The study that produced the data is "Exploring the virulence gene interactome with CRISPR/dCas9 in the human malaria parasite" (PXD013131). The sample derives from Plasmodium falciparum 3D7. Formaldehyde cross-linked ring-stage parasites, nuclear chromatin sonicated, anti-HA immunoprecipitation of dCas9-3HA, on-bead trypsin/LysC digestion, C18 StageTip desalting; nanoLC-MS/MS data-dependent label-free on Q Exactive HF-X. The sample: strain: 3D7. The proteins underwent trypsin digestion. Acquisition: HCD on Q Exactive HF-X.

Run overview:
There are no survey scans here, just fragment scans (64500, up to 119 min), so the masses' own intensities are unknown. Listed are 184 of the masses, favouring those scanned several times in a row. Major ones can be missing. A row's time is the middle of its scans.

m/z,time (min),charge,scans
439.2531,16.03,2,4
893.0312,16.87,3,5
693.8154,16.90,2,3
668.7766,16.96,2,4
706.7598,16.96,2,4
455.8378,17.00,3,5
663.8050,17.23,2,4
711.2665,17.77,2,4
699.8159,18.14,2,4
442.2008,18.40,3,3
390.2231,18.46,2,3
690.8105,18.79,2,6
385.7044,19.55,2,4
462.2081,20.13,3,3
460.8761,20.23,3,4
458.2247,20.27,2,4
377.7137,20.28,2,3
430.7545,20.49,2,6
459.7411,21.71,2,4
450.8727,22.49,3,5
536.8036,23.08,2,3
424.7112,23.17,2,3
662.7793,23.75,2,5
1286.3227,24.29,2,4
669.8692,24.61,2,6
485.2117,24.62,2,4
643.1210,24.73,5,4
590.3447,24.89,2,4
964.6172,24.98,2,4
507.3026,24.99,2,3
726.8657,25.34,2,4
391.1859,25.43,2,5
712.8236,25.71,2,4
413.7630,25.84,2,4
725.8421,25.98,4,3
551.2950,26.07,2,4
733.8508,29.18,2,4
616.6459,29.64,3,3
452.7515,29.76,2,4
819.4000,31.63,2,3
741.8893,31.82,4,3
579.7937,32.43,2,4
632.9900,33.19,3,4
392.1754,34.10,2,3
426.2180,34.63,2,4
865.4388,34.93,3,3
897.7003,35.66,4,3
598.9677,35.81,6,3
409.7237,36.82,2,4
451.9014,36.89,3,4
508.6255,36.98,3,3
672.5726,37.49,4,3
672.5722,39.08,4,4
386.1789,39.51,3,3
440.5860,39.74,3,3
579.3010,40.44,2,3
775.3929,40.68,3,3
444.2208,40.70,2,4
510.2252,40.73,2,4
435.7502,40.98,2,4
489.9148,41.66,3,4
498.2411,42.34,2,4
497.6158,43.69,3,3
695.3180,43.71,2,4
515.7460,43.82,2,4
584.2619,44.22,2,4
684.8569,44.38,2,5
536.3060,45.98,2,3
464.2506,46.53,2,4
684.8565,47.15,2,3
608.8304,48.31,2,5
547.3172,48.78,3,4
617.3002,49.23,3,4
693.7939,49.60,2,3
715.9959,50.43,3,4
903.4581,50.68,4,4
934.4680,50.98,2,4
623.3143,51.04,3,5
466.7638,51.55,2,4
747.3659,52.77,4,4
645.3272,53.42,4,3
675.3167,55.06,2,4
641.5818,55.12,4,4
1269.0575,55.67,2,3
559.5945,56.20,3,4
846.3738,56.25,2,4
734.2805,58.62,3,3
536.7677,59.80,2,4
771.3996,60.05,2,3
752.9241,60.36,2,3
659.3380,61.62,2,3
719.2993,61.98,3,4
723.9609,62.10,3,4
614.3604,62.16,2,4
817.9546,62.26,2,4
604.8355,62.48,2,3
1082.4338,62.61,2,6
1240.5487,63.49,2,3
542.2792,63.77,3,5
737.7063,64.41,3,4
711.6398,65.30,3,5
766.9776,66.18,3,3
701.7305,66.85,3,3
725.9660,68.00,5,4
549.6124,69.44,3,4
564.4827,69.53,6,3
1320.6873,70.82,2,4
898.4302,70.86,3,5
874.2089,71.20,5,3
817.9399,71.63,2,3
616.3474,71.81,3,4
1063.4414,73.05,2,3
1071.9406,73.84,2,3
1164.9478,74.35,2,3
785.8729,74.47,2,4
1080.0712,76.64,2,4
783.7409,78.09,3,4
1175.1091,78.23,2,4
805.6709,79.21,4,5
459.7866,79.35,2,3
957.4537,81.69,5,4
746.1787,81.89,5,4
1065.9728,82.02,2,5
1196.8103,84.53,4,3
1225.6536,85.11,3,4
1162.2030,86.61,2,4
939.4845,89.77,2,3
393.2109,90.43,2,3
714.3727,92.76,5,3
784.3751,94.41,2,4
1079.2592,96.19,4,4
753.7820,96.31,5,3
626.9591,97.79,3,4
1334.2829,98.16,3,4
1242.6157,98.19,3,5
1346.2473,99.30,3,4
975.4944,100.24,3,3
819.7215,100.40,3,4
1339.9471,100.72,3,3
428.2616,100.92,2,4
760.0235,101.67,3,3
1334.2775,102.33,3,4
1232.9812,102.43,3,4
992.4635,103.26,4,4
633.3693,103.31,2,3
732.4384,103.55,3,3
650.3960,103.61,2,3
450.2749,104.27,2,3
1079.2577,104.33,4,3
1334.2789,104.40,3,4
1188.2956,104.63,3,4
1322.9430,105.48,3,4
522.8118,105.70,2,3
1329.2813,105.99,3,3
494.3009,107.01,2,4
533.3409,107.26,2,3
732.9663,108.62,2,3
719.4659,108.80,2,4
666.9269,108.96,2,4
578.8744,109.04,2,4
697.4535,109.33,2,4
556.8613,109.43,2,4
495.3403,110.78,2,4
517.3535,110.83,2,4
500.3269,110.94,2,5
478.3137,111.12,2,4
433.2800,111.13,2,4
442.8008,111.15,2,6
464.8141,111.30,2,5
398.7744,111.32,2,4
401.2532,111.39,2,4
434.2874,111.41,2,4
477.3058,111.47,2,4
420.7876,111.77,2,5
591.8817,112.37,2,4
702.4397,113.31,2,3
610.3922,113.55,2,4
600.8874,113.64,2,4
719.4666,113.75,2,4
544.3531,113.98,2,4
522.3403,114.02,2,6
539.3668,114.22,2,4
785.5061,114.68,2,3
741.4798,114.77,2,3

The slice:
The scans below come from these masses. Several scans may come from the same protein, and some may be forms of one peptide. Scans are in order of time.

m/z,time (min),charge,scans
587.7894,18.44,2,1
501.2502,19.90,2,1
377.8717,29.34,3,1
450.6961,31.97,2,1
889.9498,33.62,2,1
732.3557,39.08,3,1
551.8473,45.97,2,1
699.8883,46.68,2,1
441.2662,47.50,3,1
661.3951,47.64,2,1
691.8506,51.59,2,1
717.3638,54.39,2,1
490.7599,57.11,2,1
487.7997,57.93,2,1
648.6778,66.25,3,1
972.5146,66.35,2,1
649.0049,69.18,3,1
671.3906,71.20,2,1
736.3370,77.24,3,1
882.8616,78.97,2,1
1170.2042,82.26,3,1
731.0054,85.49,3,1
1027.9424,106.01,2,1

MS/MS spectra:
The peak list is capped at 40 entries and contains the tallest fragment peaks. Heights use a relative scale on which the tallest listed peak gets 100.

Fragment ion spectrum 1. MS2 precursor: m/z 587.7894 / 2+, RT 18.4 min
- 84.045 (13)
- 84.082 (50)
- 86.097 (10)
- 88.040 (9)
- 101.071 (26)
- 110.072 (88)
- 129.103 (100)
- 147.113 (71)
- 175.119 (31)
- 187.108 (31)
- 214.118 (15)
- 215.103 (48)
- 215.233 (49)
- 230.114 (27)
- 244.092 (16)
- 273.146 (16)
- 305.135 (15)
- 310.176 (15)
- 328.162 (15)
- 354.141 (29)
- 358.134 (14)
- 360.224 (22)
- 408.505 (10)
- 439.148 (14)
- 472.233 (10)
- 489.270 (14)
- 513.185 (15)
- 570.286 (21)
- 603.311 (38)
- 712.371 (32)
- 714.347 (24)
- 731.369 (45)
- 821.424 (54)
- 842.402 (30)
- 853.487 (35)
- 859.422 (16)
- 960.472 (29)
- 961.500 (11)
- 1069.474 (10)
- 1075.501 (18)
Annotated peaks:
ion	m/z
y1 +K	147.113
y3 +NV	360.224
y4 +E	489.270
y5 +N	603.311
y6 +Q	731.369
y7 +Q	859.422
y8 +T	960.472
y9 +D	1075.501
b2 +VD	215.103
y1-H2O	129.103
y4-NH3	472.233
y6-NH3	714.347
y7-NH3	842.402
a2	187.108
internal-NEN	358.134
E-H2O immonium	84.045
K-NH3 immonium	84.082
D immonium	88.040
Q immonium	101.071
What it could be:
1) VDTQQNENVK (99%)

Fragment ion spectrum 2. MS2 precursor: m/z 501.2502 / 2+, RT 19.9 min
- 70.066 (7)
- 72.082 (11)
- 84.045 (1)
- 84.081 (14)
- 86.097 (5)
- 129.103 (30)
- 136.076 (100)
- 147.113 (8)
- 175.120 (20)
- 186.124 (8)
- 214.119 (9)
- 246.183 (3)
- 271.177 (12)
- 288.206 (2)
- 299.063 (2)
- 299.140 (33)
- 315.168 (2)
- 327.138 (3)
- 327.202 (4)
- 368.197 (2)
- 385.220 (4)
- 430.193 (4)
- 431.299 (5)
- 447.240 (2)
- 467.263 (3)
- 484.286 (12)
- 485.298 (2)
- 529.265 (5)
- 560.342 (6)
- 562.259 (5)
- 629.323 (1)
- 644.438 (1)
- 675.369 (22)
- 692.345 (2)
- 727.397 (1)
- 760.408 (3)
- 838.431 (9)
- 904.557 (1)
Annotated peaks:
ion	m/z
y1 +K	147.113
y2 +V	246.183
y4 +GK	431.299
y5 +E	560.342
y6 +D	675.369
y7 +Y	838.431
b2 +YY	327.138
y1-H2O	129.103
a2	299.140
internal-GK	186.124
internal-EGK	315.168
internal-DEGK	430.193
V immonium	72.082
E-H2O immonium	84.045
K-NH3 immonium	84.081
Y immonium	136.076
What it could be:
1) YYDEGKVK (99%)

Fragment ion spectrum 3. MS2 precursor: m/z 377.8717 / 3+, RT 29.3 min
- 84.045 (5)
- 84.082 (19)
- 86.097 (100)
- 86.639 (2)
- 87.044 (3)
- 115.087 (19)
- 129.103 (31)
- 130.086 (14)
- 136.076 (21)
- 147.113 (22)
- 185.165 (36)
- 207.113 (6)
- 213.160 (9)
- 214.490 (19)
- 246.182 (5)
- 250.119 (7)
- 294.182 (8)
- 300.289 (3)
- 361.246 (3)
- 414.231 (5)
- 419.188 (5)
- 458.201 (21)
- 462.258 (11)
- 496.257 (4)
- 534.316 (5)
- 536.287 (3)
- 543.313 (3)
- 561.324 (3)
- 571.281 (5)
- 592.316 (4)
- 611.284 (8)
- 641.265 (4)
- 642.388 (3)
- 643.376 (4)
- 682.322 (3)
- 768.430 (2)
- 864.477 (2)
Annotated peaks:
ion	m/z
y1 +K	147.113
y2 +V	246.182
y4 +SE	462.258
y5 +V	561.324
b4	458.201
b5 +I	571.281
y1-H2O	129.103
y1-NH3	130.086
y5-H2O	543.313
internal-IV-CO	185.165
internal-IV	213.160
E-H2O immonium	84.045
K-NH3 immonium	84.082
L/I immonium	86.097
What it could be:
1) RGEDIVSEVK (99%)

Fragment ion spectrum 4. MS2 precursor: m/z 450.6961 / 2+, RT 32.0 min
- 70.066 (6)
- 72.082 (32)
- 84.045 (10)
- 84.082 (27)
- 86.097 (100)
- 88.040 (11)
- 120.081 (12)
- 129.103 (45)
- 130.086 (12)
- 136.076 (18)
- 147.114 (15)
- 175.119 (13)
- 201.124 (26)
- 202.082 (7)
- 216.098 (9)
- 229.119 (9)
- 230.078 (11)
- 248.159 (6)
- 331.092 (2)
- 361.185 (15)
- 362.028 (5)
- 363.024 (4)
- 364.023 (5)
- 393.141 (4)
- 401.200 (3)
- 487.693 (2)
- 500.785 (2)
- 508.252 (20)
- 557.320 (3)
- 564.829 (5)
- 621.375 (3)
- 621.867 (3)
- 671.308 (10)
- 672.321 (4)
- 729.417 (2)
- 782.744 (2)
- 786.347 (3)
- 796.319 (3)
Annotated peaks:
ion	m/z
y1 +R	175.119
y3 +GE	361.185
y4 +F	508.252
y6 +DY	786.347
b2 +ND	230.078
b3 +Y	393.141
a2	202.082
E-H2O immonium	84.045
D immonium	88.040
F immonium	120.081
Y immonium	136.076
What it could be:
1) NDYFGER (99%)

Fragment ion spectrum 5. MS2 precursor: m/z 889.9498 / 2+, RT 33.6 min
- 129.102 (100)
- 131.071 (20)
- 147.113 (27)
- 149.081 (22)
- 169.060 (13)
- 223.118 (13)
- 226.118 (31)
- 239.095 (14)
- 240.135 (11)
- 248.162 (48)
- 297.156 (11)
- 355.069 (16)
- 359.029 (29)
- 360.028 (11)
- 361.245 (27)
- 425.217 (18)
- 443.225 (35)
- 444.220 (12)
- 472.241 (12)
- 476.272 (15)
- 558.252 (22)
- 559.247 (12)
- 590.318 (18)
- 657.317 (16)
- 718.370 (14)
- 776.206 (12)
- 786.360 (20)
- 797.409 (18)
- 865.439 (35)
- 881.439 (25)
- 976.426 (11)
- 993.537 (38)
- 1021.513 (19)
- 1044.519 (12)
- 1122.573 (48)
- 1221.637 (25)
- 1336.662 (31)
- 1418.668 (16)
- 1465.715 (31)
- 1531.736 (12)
Annotated peaks:
ion	m/z
y1 +K	147.113
y2 +T	248.162
y3 +L	361.245
y4 +D	476.272
y5 +N	590.318
y6 +Q	718.370
y7 +F	865.439
y8 +K	993.537
y9 +E	1122.573
y10 +V	1221.637
y11 +D	1336.662
y12 +E	1465.715
y13²⁺ +K	797.409
b4	443.225
b5 +D	558.252
b6 +V	657.317
b7 +E	786.360
b12	1418.668
b13 +L	1531.736
y1-H2O	129.102
b2-NH3	169.060
b3-NH3	297.156
b4-H2O	425.217
parent-NH3²⁺	881.439
internal-KEDV	472.241
What it could be:
1) ANKEDVEKFQNDLTK (99%)

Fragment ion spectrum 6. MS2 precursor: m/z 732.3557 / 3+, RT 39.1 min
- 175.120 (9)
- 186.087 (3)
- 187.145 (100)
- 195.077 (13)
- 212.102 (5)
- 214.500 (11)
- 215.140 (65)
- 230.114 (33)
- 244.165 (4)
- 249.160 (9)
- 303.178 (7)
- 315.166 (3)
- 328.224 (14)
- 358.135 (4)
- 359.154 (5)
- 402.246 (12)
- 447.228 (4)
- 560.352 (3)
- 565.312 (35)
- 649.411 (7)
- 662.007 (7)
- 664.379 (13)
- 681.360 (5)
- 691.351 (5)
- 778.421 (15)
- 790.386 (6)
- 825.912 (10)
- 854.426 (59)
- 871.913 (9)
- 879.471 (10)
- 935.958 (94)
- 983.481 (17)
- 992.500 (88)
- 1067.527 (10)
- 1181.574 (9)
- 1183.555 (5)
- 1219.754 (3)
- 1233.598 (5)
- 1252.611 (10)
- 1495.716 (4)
Annotated peaks:
ion	m/z
y1 +R	175.120
y2 +Q	303.178
y3 +V	402.246
y4 +Y	565.312
y5 +V	664.379
y6 +N	778.421
y7 +T	879.471
y9 +MG	1067.527
y10 +N	1181.574
y11 +A	1252.611
y17²⁺	983.481
b2 +TQ	230.114
b3 +E	359.154
b2-H2O	212.102
internal-DKA	315.166
internal-ENN	358.135
What it could be:
1) TQENNIDKANMGTNVYVQR (99%)

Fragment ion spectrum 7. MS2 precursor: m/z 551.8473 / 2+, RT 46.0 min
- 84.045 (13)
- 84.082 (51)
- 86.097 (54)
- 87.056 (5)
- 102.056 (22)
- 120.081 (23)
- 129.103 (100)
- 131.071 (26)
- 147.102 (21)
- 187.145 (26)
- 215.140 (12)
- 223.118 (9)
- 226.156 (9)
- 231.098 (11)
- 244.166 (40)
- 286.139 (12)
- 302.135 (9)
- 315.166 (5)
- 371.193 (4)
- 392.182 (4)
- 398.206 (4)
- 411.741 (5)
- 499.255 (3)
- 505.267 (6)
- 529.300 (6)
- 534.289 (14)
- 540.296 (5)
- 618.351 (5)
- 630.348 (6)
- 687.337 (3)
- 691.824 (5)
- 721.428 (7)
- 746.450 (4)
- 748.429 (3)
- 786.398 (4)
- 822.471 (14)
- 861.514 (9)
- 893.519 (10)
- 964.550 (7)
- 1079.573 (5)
Annotated peaks:
ion	m/z
y2 +PK	244.166
y6	748.429
y7 +I	861.514
b6	746.450
y1-H2O	129.103
y2-H2O	226.156
E-H2O immonium	84.045
K-NH3 immonium	84.082
L/I immonium	86.097
E immonium	102.056
What it could be:
1) KIIEVYIPK (99%)

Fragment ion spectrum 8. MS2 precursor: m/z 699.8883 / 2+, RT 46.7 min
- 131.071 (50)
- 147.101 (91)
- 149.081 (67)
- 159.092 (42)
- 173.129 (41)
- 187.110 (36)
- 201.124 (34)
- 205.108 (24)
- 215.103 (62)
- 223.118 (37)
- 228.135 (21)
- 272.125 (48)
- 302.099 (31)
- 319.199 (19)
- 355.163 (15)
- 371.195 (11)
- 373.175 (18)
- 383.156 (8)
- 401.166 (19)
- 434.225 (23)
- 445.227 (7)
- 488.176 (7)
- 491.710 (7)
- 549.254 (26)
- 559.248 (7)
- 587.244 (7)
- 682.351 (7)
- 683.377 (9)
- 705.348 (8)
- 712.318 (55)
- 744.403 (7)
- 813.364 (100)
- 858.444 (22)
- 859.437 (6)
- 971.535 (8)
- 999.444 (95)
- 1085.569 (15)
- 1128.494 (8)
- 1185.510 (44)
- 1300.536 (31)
Annotated peaks:
ion	m/z
y6	744.403
y7 +N	858.444
y8 +L	971.535
y9 +N	1085.569
b2 +SI	201.124
a2	173.129
What it could be:
1) SIINLNQQNNIK (90%)

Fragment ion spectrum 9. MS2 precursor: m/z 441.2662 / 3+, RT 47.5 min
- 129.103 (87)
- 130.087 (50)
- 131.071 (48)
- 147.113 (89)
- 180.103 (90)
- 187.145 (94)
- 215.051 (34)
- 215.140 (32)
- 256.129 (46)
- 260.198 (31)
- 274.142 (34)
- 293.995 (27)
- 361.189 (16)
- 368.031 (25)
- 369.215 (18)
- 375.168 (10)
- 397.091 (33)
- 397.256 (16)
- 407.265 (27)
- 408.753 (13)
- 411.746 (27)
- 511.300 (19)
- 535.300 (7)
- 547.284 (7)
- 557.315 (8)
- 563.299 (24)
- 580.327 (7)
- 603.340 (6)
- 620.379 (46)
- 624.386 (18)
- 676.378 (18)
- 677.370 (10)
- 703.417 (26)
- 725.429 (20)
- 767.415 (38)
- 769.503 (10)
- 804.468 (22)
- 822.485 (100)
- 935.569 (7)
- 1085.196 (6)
Annotated peaks:
ion	m/z
y1 +K	147.113
y2 +L	260.198
y3 +H	397.256
y4 +N	511.300
y5 +I	624.386
y6 +T	725.429
y7 +P	822.485
y7²⁺	411.746
y8 +L	935.569
b2 +IT	215.140
y1-H2O	129.103
y1-NH3	130.087
y7-H2O	804.468
b4-H2O	369.215
a2	187.145
internal-TAT-H2O	256.129
internal-TAT	274.142
internal-PTINH	563.299
internal-PTINHL	676.378
What it could be:
1) ITATLPTINHLK (99%)

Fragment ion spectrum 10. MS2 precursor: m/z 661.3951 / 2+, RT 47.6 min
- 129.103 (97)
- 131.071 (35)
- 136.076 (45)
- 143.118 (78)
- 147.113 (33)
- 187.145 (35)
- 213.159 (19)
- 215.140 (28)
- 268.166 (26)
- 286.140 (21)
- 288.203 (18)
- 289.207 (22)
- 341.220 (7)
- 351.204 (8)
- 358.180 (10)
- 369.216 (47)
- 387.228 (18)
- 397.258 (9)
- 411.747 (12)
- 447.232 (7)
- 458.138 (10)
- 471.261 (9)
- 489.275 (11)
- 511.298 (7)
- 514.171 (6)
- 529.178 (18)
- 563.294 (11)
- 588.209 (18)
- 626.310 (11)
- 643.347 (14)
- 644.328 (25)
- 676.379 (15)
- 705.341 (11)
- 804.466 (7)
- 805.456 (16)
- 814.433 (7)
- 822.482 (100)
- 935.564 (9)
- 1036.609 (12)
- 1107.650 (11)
Same neutral mass as scan 9, in a different charge state and at about the same time. Shared peaks include that scan's b2, y1, y3, y4, y7, y7²⁺ and y8.
Annotated peaks:
ion	m/z
y1 +K	147.113
y3 +HL	397.258
y4 +N	511.298
y7 +PTI	822.482
y7²⁺	411.747
y8 +L	935.564
y9 +T	1036.609
y10 +A	1107.650
b2 +IT	215.140
b4 +AT	387.228
y1-H2O	129.103
y7-H2O	804.466
y7-NH3	805.456
b3-H2O	268.166
b4-H2O	369.216
a2	187.145
internal-PTINH	563.294
internal-PTINHL	676.379
What it could be:
1) ITATLPTINHLK (99%)

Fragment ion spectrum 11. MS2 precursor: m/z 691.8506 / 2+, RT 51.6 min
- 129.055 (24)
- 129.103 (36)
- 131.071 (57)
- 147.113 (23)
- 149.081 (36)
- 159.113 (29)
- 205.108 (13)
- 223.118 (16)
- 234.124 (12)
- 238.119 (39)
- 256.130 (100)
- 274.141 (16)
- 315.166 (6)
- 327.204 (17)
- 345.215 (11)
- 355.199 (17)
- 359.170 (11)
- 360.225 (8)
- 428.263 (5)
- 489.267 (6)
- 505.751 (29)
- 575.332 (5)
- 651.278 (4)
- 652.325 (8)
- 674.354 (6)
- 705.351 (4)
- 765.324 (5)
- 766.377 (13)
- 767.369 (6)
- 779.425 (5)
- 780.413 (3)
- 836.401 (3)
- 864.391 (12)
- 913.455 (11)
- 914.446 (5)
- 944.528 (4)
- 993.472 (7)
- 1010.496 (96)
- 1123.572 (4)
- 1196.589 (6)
Annotated peaks:
ion	m/z
y1 +K	147.113
y3 +NV	360.225
y4 +E	489.267
y5 +Y	652.325
y6 +N	766.377
y7 +F	913.455
y8 +P	1010.496
y8²⁺	505.751
y10 +SV	1196.589
b3 +VSS	274.141
y1-H2O	129.103
y8-NH3	993.472
b3-H2O	256.130
b4-H2O	355.199
a2	159.113
internal-PFN	359.170
internal-PFNYE	651.278
internal-PFNYEN	765.324
What it could be:
1) VSSVPFNYENVK (99%)

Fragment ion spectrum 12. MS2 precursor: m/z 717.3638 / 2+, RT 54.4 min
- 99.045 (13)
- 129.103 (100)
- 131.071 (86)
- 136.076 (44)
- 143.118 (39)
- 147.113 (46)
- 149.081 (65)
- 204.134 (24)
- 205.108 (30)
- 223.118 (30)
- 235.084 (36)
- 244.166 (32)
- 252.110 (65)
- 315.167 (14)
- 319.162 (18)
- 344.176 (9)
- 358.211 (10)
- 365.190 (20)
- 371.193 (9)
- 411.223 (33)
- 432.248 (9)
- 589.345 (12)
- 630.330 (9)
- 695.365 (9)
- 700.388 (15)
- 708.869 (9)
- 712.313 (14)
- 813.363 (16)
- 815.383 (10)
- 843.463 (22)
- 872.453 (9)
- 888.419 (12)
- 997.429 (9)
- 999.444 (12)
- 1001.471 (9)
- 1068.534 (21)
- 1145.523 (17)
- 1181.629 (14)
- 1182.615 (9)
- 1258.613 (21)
Annotated peaks:
ion	m/z
y1 +K	147.113
y2 +P	244.166
y3 +N	358.211
y9	1068.534
y10 +I	1181.629
b2 +NH	252.110
b3 +I	365.190
b7	815.383
y1-H2O	129.103
b2-NH3	235.084
What it could be:
1) NHISTDFLFNPK selected as M+1 (99%)

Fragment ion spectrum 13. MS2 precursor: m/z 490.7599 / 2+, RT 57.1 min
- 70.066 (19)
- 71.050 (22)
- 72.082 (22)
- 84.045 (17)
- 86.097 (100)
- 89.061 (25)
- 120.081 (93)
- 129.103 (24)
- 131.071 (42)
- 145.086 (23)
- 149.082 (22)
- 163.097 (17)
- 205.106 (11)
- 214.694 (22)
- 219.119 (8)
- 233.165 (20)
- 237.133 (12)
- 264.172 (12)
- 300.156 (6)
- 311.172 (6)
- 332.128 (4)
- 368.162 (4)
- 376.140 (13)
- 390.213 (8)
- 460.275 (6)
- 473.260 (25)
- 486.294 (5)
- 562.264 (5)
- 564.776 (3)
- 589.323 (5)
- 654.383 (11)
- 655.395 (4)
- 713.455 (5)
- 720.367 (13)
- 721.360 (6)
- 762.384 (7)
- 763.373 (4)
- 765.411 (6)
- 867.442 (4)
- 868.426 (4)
Annotated peaks:
ion	m/z
y4	460.275
y5 +E	589.323
y6 +M	720.367
y7 +F	867.442
y1-H2O	129.103
a2	233.165
internal-MEA	332.128
E-H2O immonium	84.045
L/I immonium	86.097
F immonium	120.081
What it could be:
1) LFMEALEK (75%)

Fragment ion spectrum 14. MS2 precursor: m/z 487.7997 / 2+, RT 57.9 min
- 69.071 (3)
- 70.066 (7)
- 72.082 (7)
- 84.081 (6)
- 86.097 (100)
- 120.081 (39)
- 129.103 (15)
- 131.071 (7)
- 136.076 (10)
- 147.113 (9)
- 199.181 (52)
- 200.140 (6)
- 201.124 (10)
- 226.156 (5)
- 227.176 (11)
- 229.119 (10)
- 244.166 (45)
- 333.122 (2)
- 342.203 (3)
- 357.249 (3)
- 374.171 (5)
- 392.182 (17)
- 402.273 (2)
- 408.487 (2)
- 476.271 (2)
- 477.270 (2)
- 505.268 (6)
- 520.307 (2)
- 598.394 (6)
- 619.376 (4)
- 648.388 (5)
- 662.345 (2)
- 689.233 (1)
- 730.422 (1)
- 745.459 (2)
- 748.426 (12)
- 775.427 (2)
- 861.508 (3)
Relative to scan 7, this peptide measures about 128.10 Da lighter. Recurring here: scan 7's y2, y6 and y7.
Annotated peaks:
ion	m/z
y1 +K	147.113
y2 +P	244.166
y3 +I	357.249
y4 +Y	520.307
y5 +V	619.376
y6 +E	748.426
y7 +I	861.508
b2 +II	227.176
y1-H2O	129.103
y2-H2O	226.156
y6-H2O	730.422
a2	199.181
internal-EV-CO	201.124
internal-EV	229.119
internal-IEV	342.203
internal-EVY-H2O	374.171
internal-EVY	392.182
internal-IEVY	505.268
P immonium	70.066
V immonium	72.082
K-NH3 immonium	84.081
L/I immonium	86.097
Y immonium	136.076
What it could be:
1) IIEVYIPK (99%)

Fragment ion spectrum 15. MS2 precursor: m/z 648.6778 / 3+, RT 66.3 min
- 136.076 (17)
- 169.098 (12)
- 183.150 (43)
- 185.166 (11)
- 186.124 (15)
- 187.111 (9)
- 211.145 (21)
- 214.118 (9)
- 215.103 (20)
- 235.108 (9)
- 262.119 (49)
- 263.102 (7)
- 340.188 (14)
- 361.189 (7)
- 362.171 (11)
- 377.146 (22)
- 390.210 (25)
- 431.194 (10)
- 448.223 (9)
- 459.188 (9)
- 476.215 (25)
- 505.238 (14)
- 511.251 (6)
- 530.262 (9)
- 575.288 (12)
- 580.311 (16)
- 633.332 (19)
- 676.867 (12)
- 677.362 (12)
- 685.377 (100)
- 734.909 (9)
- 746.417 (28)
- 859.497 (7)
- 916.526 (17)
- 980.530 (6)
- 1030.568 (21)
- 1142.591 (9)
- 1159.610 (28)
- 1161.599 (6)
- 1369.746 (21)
Annotated peaks:
ion	m/z
y3 +TNR	390.210
y4 +D	505.238
y5 +K	633.332
y6 +I	746.417
y7 +I	859.497
y8 +G	916.526
y9 +N	1030.568
y10 +E	1159.610
y10²⁺	580.311
y12 +PI	1369.746
y12²⁺	685.377
y13²⁺ +V	734.909
b2 +VD	215.103
b3 +F	362.171
b4 +N	476.215
b5 +V	575.288
y10-NH3	1142.591
y12-NH3²⁺	676.867
b4-NH3	459.188
a2	187.111
a4	448.223
internal-PI-CO	183.150
internal-NV-CO	186.124
internal-PI	211.145
internal-NV	214.118
internal-DF-CO	235.108
internal-FN	262.119
internal-DF	263.102
internal-PIE	340.188
internal-FNV	361.189
internal-DFN	377.146
internal-PIENG	511.251
What it could be:
1) VDFNVPIENGIIKDTNR (99%)

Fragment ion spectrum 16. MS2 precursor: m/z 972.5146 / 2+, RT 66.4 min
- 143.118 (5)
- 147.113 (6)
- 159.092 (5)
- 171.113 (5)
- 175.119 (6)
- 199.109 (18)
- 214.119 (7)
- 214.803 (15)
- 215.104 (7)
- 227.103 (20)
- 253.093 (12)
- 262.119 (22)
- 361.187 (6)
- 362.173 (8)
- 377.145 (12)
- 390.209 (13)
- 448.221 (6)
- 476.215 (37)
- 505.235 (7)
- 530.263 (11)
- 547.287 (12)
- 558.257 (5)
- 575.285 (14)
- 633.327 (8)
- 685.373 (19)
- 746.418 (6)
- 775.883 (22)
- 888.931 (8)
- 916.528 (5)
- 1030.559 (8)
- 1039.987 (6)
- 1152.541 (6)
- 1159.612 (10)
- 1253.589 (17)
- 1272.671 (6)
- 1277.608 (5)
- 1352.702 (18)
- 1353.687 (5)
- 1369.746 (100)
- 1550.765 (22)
The same neutral mass as scan 15, in a different charge state and at about the same time. The peaks in common include that scan's y4, y5, y6, y8, y9, y10, y12 and y12²⁺.
Annotated peaks:
ion	m/z
y1 +R	175.119
y3 +TN	390.209
y4 +D	505.235
y5 +K	633.327
y6 +I	746.418
y8 +GI	916.528
y9 +N	1030.559
y10 +E	1159.612
y11 +I	1272.671
y12 +P	1369.746
y12²⁺	685.373
b2 +VD	215.104
b3 +F	362.173
b4 +N	476.215
b5 +V	575.285
y12-NH3	1352.702
b5-NH3	558.257
a4	448.221
a5	547.287
internal-GI-CO	143.118
internal-GI	171.113
internal-NV	214.119
internal-FN	262.119
internal-FNV	361.187
internal-DFN	377.145
What it could be:
1) VDFNVPIENGIIKDTNR (99%)

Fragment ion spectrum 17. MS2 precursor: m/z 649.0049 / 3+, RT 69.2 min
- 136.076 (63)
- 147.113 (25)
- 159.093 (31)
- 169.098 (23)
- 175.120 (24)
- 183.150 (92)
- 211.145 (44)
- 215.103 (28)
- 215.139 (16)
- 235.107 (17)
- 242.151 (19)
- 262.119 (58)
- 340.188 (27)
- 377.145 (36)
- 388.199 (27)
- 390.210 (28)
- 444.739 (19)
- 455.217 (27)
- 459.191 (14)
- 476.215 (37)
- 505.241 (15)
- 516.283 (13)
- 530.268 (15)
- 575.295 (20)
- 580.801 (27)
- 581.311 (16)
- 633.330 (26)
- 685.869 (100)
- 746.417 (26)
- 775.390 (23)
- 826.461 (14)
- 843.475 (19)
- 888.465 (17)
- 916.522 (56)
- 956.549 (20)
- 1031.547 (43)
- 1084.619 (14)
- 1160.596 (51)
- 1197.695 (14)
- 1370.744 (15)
Against scan 16, the neutral mass is about 0.98 Da heavier. Shared peaks include that scan's b2, b4, y1, y3, y4, y5, y6 and y8. Moved by the same mass, divided by the ion's charge: that scan's y9 to 1031.547, y10 to 1160.596, y12 to 1370.744, y12²⁺ to 685.869.
Annotated peaks:
ion	m/z
y1 +R	175.120
y3 +TN	390.210
y4 +D	505.241
y5 +K	633.330
y6 +I	746.417
y8 +GI	916.522
y9 +N[Deamidated]	1031.547
y9²⁺	516.283
y10 +E	1160.596
y10²⁺	580.801
y12 +PI	1370.744
y12²⁺	685.869
b2 +VD	215.103
b4 +FN	476.215
b4-NH3	459.191
internal-PI-CO	183.150
internal-PI	211.145
internal-FN	262.119
internal-PIE	340.188
internal-DFN	377.145
internal-PIEN[Deamidated]	455.217
What it could be:
1) VDFNVPIEN[Deamidated]GIIKDTNR (99%)

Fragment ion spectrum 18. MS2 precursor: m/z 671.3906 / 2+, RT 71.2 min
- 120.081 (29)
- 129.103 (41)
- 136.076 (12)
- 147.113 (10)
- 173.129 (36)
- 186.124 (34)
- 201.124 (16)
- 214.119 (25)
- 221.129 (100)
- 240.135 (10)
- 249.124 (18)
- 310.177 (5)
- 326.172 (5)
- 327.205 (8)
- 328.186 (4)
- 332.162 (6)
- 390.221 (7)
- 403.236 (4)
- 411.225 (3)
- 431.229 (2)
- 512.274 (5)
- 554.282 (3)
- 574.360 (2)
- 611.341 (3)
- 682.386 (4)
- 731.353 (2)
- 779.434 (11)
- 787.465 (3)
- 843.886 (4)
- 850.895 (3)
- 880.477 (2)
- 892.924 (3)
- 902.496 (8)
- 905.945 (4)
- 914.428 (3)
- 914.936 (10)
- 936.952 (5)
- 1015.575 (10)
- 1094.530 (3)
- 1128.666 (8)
Annotated peaks:
ion	m/z
y1 +K	147.113
y5	574.360
y7 +NV	787.465
y8 +D	902.496
y9 +I	1015.575
y10 +I	1128.666
b2 +NV	214.119
b3 +I	327.205
y1-H2O	129.103
b3-NH3	310.177
a2	186.124
What it could be:
1) NVIIDNVNSLIK (99%)

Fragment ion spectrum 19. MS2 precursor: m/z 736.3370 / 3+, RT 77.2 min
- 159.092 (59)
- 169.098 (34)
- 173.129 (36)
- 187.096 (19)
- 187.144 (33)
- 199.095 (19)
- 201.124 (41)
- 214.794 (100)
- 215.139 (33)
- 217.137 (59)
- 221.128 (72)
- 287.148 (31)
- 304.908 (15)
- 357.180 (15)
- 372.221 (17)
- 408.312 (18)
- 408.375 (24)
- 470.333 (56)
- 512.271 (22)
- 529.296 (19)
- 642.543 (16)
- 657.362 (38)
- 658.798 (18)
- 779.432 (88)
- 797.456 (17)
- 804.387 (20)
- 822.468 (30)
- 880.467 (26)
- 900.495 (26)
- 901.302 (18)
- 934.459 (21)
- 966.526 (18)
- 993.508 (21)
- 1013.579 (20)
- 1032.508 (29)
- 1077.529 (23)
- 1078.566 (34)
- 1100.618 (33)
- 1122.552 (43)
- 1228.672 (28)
Annotated peaks:
ion	m/z
y4	372.221
y7 +GLD	657.362
y8 +M[Oxidation]	804.387
y12²⁺	658.798
W immonium	159.092
What it could be:
1) FVTDEEGIPDNWM[Oxidation]GLDAGPK (60%)

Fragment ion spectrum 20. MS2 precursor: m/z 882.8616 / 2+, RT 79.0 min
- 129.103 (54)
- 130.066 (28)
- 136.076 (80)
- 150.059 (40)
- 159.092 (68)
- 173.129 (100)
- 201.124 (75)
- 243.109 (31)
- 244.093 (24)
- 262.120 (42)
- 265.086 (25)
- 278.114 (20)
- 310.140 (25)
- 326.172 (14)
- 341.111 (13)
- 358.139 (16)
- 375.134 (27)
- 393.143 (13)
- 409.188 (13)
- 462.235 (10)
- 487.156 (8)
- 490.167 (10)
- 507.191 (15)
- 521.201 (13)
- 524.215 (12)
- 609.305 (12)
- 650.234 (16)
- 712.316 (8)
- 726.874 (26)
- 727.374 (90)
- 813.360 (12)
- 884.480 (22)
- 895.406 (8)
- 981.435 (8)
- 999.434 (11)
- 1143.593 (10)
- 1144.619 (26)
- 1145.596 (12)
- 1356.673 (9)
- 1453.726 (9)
Annotated peaks:
ion	m/z
y1 +M	150.059
y2 +D	265.086
y3 +Q	393.143
y4 +N	507.191
b2 +TV	201.124
b4 +FN	462.235
b5 +F	609.305
b8 +DQE	981.435
y3-H2O	375.134
y4-NH3	490.167
a2	173.129
internal-NQD	358.139
internal-FNF	409.188
internal-ENYN	521.201
internal-FNFD	524.215
Y immonium	136.076
What it could be:
1) TVFNFDQENYNQDM (99%)

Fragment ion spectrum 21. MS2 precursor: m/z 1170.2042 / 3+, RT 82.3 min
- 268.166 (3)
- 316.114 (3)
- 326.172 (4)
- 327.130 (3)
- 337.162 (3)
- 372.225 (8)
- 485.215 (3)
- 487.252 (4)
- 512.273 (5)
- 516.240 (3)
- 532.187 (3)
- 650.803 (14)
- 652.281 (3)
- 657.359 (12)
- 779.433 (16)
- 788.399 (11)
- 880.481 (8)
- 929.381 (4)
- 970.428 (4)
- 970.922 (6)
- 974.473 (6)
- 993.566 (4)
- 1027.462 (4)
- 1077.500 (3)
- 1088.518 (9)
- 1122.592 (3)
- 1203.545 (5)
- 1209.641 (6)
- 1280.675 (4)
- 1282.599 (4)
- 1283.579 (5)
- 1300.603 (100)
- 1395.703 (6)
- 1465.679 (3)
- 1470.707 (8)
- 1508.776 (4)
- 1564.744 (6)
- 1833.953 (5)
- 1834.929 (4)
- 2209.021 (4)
Annotated peaks:
ion	m/z
y4	372.225
y5 +D	487.252
y7 +GL	657.359
y8 +M	788.399
y9 +W	974.473
y10 +N	1088.518
y11 +D	1203.545
y12 +P	1300.603
y12²⁺	650.803
y14 +GI	1470.707
b13	1465.679
b14 +V	1564.744
b20	2209.021
y12-H2O	1282.599
y12-NH3	1283.579
internal-GIP	268.166
internal-EEG	316.114
internal-IPD	326.172
internal-PDN	327.130
What it could be:
1) IADNFDNNANTKFVTDEEGIPDNWMGLDAGPK (90%)

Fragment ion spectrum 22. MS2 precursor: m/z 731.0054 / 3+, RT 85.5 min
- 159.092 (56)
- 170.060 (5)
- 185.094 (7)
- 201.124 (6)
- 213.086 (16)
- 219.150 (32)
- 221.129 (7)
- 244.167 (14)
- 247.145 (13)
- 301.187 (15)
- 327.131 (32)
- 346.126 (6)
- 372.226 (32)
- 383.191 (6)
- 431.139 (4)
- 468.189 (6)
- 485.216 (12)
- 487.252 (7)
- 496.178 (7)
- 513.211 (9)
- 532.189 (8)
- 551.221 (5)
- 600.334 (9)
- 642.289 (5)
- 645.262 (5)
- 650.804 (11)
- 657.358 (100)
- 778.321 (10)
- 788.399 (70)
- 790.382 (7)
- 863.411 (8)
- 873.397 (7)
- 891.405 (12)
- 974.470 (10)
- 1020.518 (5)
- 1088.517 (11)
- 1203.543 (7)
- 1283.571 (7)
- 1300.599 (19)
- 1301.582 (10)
Compared with scan 21, this peptide measures about 1317.60 Da lighter. Shared peaks include that scan's y5, y7, y8, y9, y10, y11, y12 and y12²⁺. Shifted by that mass: scan 21's b14 to 247.145 (b2 here), b20 to 891.405 (b8 here).
Annotated peaks:
ion	m/z
y2 +PK	244.167
y3 +G	301.187
y4 +A	372.226
y5 +D	487.252
y6 +L	600.334
y7 +G	657.358
y8 +M	788.399
y9 +W	974.470
y10 +N	1088.517
y11 +D	1203.543
y12 +P	1300.599
y12²⁺	650.804
b2 +FV	247.145
b7	778.321
b8 +I	891.405
y12-NH3	1283.571
y12-NH3²⁺	642.289
b8-H2O	873.397
a2	219.150
a8	863.411
internal-PD-CO	185.094
internal-VT	201.124
internal-PD	213.086
internal-PDN	327.131
internal-TDE	346.126
internal-GIPD	383.191
internal-DEEG	431.139
internal-PDNW	513.211
W immonium	159.092
What it could be:
1) FVTDEEGIPDNWMGLDAGPK (99%)

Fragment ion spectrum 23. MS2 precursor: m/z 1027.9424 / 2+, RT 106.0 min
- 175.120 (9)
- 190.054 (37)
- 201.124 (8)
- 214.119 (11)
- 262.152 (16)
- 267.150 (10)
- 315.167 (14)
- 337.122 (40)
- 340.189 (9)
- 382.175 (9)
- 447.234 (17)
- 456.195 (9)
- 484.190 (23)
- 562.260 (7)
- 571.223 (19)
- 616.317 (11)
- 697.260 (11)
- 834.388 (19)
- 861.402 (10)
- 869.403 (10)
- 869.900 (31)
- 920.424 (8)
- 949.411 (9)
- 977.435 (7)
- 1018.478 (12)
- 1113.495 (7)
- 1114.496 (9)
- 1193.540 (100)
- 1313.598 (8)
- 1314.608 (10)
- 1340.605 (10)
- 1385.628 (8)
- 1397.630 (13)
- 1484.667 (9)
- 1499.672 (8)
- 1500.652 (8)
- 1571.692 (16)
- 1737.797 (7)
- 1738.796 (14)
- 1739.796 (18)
Annotated peaks:
ion	m/z
y1 +R	175.120
y6	616.317
y8 +SM	834.388
y9 +D	949.411
y11 +PF	1193.540
y12 +F	1340.605
y13 +G	1397.630
y14 +S	1484.667
y15 +S	1571.692
b1 +[Acetyl]-M[Oxidation]	190.054
b2 +F	337.122
b3 +F	484.190
b4 +S	571.223
b6-H2O	697.260
a3	456.195
internal-FFS	382.175
What it could be:
1) [Acetyl]-M[Oxidation]FFSSGFPFDSMGGQQAR (99%)

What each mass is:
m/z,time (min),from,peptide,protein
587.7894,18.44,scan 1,VDTQQNENVK,Ubiquitin-like domain-containing protein (Q8IB31)
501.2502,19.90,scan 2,YYDEGKVK,Photosensitized INA-labeled protein PHIL1 (Q8I253)
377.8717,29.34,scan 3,RGEDIVSEVK,"HSP40, subfamily A (Q8IL88)"
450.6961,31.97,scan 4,NDYFGER,PKG
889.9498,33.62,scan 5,ANKEDVEKFQNDLTK,PGK
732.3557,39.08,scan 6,TQENNIDKANMGTNVYVQR,Photosensitized INA-labeled protein PHIL1 (Q8I253)
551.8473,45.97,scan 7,KIIEVYIPK,"HSP40, subfamily A (Q8IL88)"
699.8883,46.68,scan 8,SIINLNQQNNIK,PKG
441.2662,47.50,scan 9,ITATLPTINHLK,PGK
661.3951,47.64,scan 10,ITATLPTINHLK,PGK
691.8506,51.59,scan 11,VSSVPFNYENVK,Rhoptry neck protein 4 (Q8IIK5)
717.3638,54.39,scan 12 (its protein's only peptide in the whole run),NHISTDFLFNPK selected as M+1,Bifunctional polynucleotide phosphatase/kinase (Q8ID74) (rests on one peptide)
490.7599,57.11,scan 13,LFMEALEK (uncertain),"Rhoptry neck protein 4 (Q8IIK5), if the peptide is right"
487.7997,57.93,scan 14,IIEVYIPK,"HSP40, subfamily A (Q8IL88)"
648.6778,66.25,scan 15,VDFNVPIENGIIKDTNR,PGK
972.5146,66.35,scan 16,VDFNVPIENGIIKDTNR,PGK
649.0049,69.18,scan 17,VDFNVPIEN[Deamidated]GIIKDTNR,PGK
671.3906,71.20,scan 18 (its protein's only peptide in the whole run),NVIIDNVNSLIK,Bifunctional polynucleotide phosphatase/kinase (Q8ID74) (rests on one peptide)
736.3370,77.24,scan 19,FVTDEEGIPDNWM[Oxidation]GLDAGPK (uncertain),"PGK, if the peptide is right"
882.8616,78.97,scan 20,TVFNFDQENYNQDM,Photosensitized INA-labeled protein PHIL1 (Q8I253)
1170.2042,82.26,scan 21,IADNFDNNANTKFVTDEEGIPDNWMGLDAGPK,PGK
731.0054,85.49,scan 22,FVTDEEGIPDNWMGLDAGPK,PGK
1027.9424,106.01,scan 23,[Acetyl]-M[Oxidation]FFSSGFPFDSMGGQQAR,"HSP40, subfamily A (Q8IL88)"

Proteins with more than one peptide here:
- Scans 2, 6 and 20: 3 peptides of Photosensitized INA-labeled protein PHIL1 (PF3D7_0109000, Q8I253). These scans cover residues 66-84 and 203-224 of its 224 residues.
- Scans 3, 7, 14 and 23: 4 peptides of HSP40, subfamily A (PF3D7_1437900, Q8IL88). These scans cover residues 1-18, 118-127 and 220-228 of its 424 residues.
- Scans 4 and 8: 2 peptides of cGMP-dependent protein kinase (PKG, Q8I719). These scans cover residues 478-484 and 576-587 of its 853 residues.
- Scans 5, 9, 10, 15, 16, 17, 21 and 22: 5 peptides of Phosphoglycerate kinase (PGK, P27362). These scans cover residues 23-51, 141-155 and 287-318 of its 416 residues. Scan 19 may belong here too.
- Scans 12 and 18: 2 peptides of Bifunctional polynucleotide phosphatase/kinase (PF3D7_1363200, Q8ID74). These scans cover residues 225-236 and 351-362 of its 462 residues.